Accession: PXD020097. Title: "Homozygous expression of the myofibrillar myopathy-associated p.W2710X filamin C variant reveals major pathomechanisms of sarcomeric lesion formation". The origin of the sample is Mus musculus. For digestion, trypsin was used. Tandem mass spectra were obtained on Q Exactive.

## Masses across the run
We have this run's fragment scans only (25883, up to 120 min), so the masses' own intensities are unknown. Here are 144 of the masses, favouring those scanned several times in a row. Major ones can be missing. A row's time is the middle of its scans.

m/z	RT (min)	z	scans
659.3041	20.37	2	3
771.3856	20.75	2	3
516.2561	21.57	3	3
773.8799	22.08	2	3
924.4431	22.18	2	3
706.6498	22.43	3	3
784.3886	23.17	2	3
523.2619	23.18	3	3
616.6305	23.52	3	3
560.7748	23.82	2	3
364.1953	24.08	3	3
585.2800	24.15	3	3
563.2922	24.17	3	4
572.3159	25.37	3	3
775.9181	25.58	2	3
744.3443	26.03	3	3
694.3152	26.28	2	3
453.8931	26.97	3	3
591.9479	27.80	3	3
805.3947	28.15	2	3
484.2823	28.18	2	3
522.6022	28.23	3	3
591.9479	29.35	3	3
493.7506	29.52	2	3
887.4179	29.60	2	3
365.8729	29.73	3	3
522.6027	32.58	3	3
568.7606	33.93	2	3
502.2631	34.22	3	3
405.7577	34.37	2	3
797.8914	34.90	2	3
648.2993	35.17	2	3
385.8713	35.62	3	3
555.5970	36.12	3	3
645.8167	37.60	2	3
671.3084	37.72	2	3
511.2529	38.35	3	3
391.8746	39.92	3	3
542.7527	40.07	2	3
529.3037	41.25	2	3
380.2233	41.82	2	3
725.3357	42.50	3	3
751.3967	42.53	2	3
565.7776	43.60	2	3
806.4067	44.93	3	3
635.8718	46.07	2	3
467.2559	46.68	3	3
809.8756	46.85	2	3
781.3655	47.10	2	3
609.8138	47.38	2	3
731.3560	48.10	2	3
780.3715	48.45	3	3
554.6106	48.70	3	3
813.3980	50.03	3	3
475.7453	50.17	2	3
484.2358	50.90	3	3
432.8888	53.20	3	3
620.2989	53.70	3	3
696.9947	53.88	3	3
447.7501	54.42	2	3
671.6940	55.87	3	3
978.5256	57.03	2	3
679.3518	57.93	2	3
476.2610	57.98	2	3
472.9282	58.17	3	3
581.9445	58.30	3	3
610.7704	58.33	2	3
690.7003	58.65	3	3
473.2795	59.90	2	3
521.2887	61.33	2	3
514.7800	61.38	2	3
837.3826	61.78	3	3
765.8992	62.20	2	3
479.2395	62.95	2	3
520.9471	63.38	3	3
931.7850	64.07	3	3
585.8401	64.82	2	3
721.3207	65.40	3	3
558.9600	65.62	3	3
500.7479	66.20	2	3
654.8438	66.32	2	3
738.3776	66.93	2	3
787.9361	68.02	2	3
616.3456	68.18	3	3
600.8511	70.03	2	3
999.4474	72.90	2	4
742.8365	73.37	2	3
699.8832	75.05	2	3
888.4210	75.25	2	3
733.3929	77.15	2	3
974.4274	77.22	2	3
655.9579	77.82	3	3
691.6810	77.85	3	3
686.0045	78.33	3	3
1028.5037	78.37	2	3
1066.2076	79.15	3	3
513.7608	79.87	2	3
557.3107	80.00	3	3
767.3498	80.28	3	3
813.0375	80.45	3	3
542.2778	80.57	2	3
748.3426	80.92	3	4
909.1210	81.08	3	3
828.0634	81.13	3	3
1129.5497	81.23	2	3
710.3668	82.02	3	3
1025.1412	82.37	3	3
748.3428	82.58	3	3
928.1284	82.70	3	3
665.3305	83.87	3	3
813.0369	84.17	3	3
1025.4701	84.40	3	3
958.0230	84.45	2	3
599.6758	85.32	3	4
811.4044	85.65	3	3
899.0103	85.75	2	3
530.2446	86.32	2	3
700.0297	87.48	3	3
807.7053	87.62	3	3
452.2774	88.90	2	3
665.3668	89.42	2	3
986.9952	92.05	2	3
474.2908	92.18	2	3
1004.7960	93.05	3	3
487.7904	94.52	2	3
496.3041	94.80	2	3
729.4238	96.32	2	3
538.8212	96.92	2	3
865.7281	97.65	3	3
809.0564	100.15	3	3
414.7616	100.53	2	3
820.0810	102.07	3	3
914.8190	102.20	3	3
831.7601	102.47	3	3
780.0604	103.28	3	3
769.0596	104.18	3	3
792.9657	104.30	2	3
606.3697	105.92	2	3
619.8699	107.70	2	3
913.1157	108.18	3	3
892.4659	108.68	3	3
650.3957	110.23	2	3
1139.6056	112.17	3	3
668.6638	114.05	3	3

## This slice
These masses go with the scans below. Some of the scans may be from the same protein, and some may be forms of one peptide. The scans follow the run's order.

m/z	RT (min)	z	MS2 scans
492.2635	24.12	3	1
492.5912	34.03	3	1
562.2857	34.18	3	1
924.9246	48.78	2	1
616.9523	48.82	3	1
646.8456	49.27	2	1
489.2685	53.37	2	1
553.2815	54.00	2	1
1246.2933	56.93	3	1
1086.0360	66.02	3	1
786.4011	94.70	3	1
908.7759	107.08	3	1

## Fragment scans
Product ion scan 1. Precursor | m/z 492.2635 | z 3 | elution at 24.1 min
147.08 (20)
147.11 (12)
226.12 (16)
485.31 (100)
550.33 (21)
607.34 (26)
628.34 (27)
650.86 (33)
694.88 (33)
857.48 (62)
Sequences that fit:
- SSSDLKDKEPQLK (highly likely, 90%)
Explained peaks: 147.08 (a2), 147.11 (y1), 226.12 (int. PQ), 485.31 (y4), 607.34 (y10 2+), 650.86 (y11 2+), 857.48 (y7)

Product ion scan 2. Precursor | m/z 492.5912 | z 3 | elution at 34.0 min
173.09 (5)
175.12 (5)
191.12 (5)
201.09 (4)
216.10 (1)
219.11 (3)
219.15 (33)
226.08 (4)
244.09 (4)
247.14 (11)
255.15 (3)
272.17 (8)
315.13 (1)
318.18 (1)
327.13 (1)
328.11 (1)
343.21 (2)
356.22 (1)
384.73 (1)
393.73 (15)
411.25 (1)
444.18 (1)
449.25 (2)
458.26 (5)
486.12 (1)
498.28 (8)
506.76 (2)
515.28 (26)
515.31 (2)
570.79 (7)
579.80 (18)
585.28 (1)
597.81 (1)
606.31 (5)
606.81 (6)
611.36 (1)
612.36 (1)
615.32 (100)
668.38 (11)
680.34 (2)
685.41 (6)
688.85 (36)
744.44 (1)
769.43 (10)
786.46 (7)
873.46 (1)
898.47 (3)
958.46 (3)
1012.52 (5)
Sequences that fit:
- VFAENETGLSRPR (almost certain, 99%)
Explained peaks: 173.09 (int. AE-CO), 175.12 (y1), 191.12 (int. FA-CO), 201.09 (int. AE), 216.10 (int. EN-CO), 219.11 (int. FA), 219.15 (a2), 226.08 (int. EN-H2O), 244.09 (int. EN), 247.14 (b2), 255.15 (y2-NH3), 272.17 (y2), 315.13 (int. AEN), 318.18 (b3), 343.21 (y6 2+), 384.73 (y7-H2O 2+), 393.73 (y7 2+), 411.25 (y3-NH3), 449.25 (y8-H2O 2+), 458.26 (y8 2+), 498.28 (y4-NH3), 506.76 (y9-NH3 2+), 515.28 (y9 2+), 515.31 (y4), 570.79 (y10-H2O 2+), 579.80 (y10 2+), 606.31 (y11-H2O 2+), 606.81 (y11-NH3 2+), 611.36 (y5-NH3), 615.32 (y11 2+), 668.38 (y6-NH3), 680.34 (y12-NH3 2+), 685.41 (y6), 688.85 (y12 2+), 769.43 (y7-NH3), 786.46 (y7), 898.47 (y8-NH3), 1012.52 (y9-NH3)

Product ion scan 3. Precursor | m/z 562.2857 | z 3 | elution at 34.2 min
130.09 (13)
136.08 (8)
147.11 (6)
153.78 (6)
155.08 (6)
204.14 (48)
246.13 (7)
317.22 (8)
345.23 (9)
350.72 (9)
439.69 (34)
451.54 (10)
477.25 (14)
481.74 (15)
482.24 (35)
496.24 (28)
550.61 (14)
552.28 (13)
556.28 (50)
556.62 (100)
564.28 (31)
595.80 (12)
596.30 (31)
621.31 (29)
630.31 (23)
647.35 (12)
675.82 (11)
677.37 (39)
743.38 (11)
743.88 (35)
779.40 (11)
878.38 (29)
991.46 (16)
Sequences that fit:
- QASHREEGILSC(+57.02)IGK (almost certain, 99%)
Explained peaks: 130.09 (y1-NH3), 147.11 (y1), 204.14 (y2), 317.22 (y3), 439.69 (b8-NH3 2+), 477.25 (y4), 496.24 (b9-NH3 2+), 552.28 (b10-H2O 2+), 556.28 (p-H2O 3+), 556.62 (p-NH3 3+), 564.28 (y5), 595.80 (b11-H2O 2+), 596.30 (b11-NH3 2+), 675.82 (b12-H2O 2+), 677.37 (y6), 743.38 (y13 2+), 878.38 (b8-NH3), 991.46 (b9-NH3)

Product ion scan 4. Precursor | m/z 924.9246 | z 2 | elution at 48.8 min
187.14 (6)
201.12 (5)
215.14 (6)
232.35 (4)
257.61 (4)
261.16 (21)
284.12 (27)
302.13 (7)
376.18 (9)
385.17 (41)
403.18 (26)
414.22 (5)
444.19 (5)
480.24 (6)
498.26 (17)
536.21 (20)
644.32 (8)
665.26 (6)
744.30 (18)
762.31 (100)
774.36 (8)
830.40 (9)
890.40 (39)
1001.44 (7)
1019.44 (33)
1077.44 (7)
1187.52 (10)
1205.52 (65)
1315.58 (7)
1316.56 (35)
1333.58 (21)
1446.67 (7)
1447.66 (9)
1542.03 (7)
Sequences that fit:
- DSVTLQWEKPEC(+57.02)DGGK (almost certain, 99%)
Explained peaks: 187.14 (int. TL-CO), 201.12 (int. VT), 215.14 (int. TL), 261.16 (y3), 284.12 (b3-H2O), 302.13 (b3), 376.18 (y4), 385.17 (b4-H2O), 403.18 (b4), 444.19 (int. QWE), 498.26 (b5-H2O), 536.21 (y5), 644.32 (b6), 665.26 (y6), 744.30 (y7-H2O), 762.31 (y7), 774.36 (y13 2+), 830.40 (b7), 890.40 (y8), 1001.44 (y9-H2O), 1019.44 (y9), 1187.52 (y10-H2O), 1205.52 (y10), 1315.58 (y11-H2O), 1316.56 (y11-NH3), 1333.58 (y11), 1446.67 (y12)

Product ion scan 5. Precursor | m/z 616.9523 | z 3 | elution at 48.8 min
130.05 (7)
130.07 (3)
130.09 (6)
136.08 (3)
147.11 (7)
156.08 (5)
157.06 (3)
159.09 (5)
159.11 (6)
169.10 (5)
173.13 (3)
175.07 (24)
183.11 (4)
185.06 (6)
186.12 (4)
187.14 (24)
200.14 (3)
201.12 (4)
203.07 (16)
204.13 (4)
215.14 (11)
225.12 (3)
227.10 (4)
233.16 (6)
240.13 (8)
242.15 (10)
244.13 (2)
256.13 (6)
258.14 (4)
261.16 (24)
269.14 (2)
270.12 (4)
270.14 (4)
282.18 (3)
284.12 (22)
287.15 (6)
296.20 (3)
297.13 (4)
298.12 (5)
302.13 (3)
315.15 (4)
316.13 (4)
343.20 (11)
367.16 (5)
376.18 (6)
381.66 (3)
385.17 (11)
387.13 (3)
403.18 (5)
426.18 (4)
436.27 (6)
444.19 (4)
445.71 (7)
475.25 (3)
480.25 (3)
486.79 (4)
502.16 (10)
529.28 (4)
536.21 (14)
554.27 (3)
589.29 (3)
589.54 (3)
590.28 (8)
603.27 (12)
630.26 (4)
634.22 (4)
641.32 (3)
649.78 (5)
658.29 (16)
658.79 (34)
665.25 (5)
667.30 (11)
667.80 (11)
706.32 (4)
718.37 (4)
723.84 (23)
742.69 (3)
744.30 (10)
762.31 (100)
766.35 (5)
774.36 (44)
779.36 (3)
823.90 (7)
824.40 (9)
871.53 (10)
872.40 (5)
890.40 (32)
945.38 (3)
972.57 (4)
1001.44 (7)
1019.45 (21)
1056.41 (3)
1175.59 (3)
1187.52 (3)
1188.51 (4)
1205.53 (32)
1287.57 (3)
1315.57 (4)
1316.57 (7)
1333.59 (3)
Same neutral mass as scan 4, in a different charge state and at about the same time. The peaks in common include that scan's y5, y6, y7, y8, y9, y10, y11 and y13 2+.
Sequences that fit:
- DSVTLQWEKPEC(+57.02)DGGK (almost certain, 99%)
Explained peaks: 130.09 (y1-NH3), 147.11 (y1), 159.09 (imm W), 173.13 (int. VT-CO), 175.07 (a2), 183.11 (int. VT-H2O), 185.06 (b2-H2O), 186.12 (y2-H2O), 187.14 (int. TL-CO), 201.12 (int. VT), 203.07 (b2), 204.13 (y2), 215.14 (int. TL), 227.10 (int. PE), 240.13 (int. EK-H2O), 242.15 (int. LQ), 244.13 (y3-NH3), 258.14 (int. EK), 261.16 (y3), 284.12 (b3-H2O), 287.15 (int. QW-CO), 298.12 (int. WE-H2O), 302.13 (b3), 315.15 (int. QW), 316.13 (int. WE), 343.20 (int. TLQ), 376.18 (y4), 381.66 (y7 2+), 385.17 (b4-H2O), 387.13 (int. PEC(+57.02)), 403.18 (b4), 426.18 (int. QWE-H2O), 444.19 (int. QWE), 445.71 (y8 2+), 502.16 (int. PEC(+57.02)D), 529.28 (int. TLQW), 536.21 (y5), 603.27 (y10 2+), 658.29 (y11-H2O 2+), 658.79 (y11-NH3 2+), 665.25 (y6), 667.30 (y11 2+), 667.80 (y11 2+ iso1), 723.84 (y12 2+), 744.30 (y7-H2O), 762.31 (y7), 774.36 (y13 2+), 823.90 (y14 2+), 824.40 (y14 2+ iso1), 872.40 (y8-H2O), 890.40 (y8), 1001.44 (y9-H2O), 1019.45 (y9), 1187.52 (y10-H2O), 1188.51 (y10-NH3), 1205.53 (y10), 1315.57 (y11-H2O), 1316.57 (y11-NH3), 1333.59 (y11)

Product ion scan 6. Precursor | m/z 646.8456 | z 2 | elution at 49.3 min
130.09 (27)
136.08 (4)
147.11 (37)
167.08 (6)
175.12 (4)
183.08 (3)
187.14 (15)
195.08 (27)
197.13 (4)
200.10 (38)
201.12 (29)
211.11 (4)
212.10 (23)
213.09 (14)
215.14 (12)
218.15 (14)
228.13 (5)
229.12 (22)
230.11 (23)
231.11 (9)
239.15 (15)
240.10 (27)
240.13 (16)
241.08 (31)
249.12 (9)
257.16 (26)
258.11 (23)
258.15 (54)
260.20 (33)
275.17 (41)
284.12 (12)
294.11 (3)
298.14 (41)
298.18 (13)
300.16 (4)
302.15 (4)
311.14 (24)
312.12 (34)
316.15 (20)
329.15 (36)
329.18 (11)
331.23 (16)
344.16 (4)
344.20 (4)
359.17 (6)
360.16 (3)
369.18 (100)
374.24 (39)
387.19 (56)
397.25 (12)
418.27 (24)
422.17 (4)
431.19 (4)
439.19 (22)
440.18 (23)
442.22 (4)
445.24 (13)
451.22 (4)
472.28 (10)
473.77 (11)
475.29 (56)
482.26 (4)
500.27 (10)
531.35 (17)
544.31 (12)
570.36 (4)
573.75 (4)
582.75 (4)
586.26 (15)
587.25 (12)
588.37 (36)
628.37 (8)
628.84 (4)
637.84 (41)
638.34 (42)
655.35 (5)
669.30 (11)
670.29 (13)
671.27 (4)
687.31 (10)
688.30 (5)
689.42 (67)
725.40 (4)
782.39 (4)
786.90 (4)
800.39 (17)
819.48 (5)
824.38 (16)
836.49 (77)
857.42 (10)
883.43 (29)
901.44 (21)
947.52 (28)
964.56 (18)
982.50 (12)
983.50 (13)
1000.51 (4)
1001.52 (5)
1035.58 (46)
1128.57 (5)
Sequences that fit:
- QEAQFTLTVQK (almost certain, 99%)
Explained peaks: 130.09 (y1-NH3), 147.11 (y1), 187.14 (int. TL-CO), 197.13 (int. TL-H2O), 200.10 (int. AQ), 201.12 (int. TV), 215.14 (int. TL), 228.13 (int. VQ), 230.11 (a2), 231.11 (int. FT-H2O), 240.10 (b2-H2O), 241.08 (b2-NH3), 249.12 (int. FT), 257.16 (y2-H2O), 258.11 (b2), 258.15 (y2-NH3), 275.17 (y2), 311.14 (b3-H2O), 312.12 (b3-NH3), 329.15 (b3), 329.18 (int. TVQ), 374.24 (y3), 439.19 (b4-H2O), 440.18 (b4-NH3), 473.77 (y8-H2O 2+), 475.29 (y4), 570.36 (y5-H2O), 586.26 (b5-H2O), 587.25 (b5-NH3), 588.37 (y5), 637.84 (p-H2O 2+), 638.34 (p-H2O 2+ iso1), 687.31 (b6-H2O), 688.30 (b6-NH3), 689.42 (y6), 800.39 (b7-H2O), 836.49 (y7), 901.44 (b8-H2O), 947.52 (y8-NH3), 1000.51 (b9-H2O), 1035.58 (y9), 1128.57 (b10-H2O)

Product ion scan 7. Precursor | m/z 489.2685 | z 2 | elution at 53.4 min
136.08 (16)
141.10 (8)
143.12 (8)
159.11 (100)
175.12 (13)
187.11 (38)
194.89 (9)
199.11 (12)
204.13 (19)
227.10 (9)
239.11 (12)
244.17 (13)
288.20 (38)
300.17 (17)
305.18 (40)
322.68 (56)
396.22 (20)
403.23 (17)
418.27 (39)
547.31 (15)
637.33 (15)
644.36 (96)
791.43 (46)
Sequences that fit: none found

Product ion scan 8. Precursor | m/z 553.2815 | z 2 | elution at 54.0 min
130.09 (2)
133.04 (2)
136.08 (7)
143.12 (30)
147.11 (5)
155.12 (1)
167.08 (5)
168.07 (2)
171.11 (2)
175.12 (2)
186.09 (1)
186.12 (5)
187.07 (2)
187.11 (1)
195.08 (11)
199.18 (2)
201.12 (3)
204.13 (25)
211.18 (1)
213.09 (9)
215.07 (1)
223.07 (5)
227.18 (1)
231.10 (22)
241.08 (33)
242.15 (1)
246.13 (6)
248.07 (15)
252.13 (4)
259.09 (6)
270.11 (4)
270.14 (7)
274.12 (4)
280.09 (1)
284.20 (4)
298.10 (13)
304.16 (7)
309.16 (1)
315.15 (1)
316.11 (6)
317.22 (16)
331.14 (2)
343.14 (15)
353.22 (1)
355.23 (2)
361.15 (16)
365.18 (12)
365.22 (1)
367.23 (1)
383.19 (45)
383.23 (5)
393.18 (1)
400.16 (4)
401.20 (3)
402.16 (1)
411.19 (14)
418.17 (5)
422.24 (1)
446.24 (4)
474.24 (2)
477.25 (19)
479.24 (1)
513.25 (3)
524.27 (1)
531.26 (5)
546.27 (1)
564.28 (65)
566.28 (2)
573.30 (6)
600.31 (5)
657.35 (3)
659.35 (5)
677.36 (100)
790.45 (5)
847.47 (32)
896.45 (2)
Relative to scan 3, this peptide measures about 579.29 Da lighter. Recurring here: scan 3's y1, y2, y3, y4, y5 and y6.
Sequences that fit:
- EEGILSC(+57.02)IGK (almost certain, 99%)
Explained peaks: 130.09 (y1-NH3), 133.04 (imm C(cam)), 143.12 (int. GI-CO), 147.11 (y1), 171.11 (int. GI), 186.12 (y2-H2O), 187.07 (int. EG), 187.11 (y2-NH3), 199.18 (int. IL-CO), 201.12 (int. LS), 204.13 (y2), 227.18 (int. IL), 231.10 (a2), 241.08 (b2-H2O), 246.13 (int. C(+57.02)I-CO), 248.07 (int. SC(+57.02)), 259.09 (b2), 274.12 (int. C(+57.02)I), 284.20 (int. GIL), 298.10 (b3-H2O), 316.11 (b3), 317.22 (y3), 331.14 (int. C(+57.02)IG), 343.14 (int. LSC(+57.02)-H2O), 361.15 (int. LSC(+57.02)), 411.19 (b4-H2O), 418.17 (int. SC(+57.02)IG), 474.24 (int. ILSC(+57.02)), 477.25 (y4), 524.27 (b5-H2O), 546.27 (y5-H2O), 564.28 (y5), 659.35 (y6-H2O), 677.36 (y6), 790.45 (y7), 847.47 (y8)

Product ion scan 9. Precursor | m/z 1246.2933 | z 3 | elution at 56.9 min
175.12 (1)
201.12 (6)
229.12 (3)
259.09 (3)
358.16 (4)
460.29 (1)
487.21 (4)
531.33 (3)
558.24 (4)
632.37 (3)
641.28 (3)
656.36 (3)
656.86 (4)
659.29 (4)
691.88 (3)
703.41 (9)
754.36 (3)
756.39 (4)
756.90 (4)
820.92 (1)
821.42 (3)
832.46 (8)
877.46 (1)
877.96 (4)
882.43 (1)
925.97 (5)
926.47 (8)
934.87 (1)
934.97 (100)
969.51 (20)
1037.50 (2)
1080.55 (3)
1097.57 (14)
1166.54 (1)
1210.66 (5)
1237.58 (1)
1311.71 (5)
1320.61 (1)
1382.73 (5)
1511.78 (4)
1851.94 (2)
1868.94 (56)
Sequences that fit:
- KENAEVFIPSKPDSVLNPQPPAVFPEQERAC(+57.02)SR (about even, 60%)
Explained peaks: 175.12 (y1), 558.24 (y9-NH3 2+), 821.42 (b15 2+), 877.96 (b16 2+), 925.97 (b17-H2O 2+), 926.47 (b17-NH3 2+), 934.97 (b17 2+), 1097.57 (b10-H2O), 1851.94 (b17-NH3), 1868.94 (b17)

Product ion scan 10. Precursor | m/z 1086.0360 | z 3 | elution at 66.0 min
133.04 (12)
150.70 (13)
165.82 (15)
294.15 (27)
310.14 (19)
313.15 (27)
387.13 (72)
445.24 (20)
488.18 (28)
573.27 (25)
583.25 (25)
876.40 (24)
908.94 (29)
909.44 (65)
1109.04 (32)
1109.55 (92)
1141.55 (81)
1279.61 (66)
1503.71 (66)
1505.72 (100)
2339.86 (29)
Sequences that fit: not identified

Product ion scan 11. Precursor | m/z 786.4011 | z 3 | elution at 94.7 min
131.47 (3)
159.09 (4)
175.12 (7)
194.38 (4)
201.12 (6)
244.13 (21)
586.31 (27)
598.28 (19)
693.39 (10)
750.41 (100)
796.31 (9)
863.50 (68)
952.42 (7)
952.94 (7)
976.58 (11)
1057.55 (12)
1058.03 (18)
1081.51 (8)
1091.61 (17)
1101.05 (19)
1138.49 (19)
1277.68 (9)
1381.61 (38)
Sequences that fit:
- (+57.02)-VSWRPPADDGGADILGYILER (highly likely, 85%)
Explained peaks: 159.09 (imm W), 175.12 (y1), 244.13 (b2), 586.31 (b4), 598.28 (b11 2+), 693.39 (y5), 750.41 (y6), 863.50 (y7), 976.58 (y8), 1081.51 (b9), 1091.61 (y9), 1101.05 (y20 2+), 1381.61 (b13)

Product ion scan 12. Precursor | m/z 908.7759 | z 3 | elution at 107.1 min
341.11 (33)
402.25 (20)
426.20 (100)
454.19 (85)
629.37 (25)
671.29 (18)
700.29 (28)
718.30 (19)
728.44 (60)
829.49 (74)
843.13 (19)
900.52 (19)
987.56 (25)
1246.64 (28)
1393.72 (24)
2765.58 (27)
Sequences that fit:
- (-17.03)-QDGGLYTLSLGNEFGSDSATVNINIR (highly likely, 90%)
Explained peaks: 341.11 (b4), 402.25 (y3), 426.20 (a5), 454.19 (b5), 629.37 (y5), 700.29 (b7-H2O), 718.30 (b7), 728.44 (y6), 829.49 (y7), 900.52 (y8), 987.56 (y9), 1246.64 (y12), 1393.72 (y13)

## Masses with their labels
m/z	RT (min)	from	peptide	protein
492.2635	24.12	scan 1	SSSDLKDKEPQLK	Trdn
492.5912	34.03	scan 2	VFAENETGLSRPR	Ttn
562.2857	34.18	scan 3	QASHREEGILSC(+57.02)IGK	Ttn
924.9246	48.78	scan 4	DSVTLQWEKPEC(+57.02)DGGK	Ttn
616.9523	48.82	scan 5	DSVTLQWEKPEC(+57.02)DGGK	Ttn
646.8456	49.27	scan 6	QEAQFTLTVQK	Ttn
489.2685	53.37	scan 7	no label	-
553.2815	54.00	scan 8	EEGILSC(+57.02)IGK	Ttn
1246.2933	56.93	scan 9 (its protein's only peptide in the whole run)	KENAEVFIPSKPDSVLNPQPPAVFPEQERAC(+57.02)SR (uncertain)	Katnip, if the peptide is right (rests on one peptide)
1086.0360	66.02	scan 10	no label	-
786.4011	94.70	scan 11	(+57.02)-VSWRPPADDGGADILGYILER	Ttn
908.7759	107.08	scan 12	(-17.03)-QDGGLYTLSLGNEFGSDSATVNINIR	Ttn

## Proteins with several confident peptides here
- Scans 2, 3, 4, 5, 6, 8, 11 and 12: 7 peptides of Titin (Ttn, A2ASS6). These scans cover residues 32036-32056, 32234-32249, 32294-32306, 34431-34441, 34887-34901 and 35186-35211 of its 35213 residues.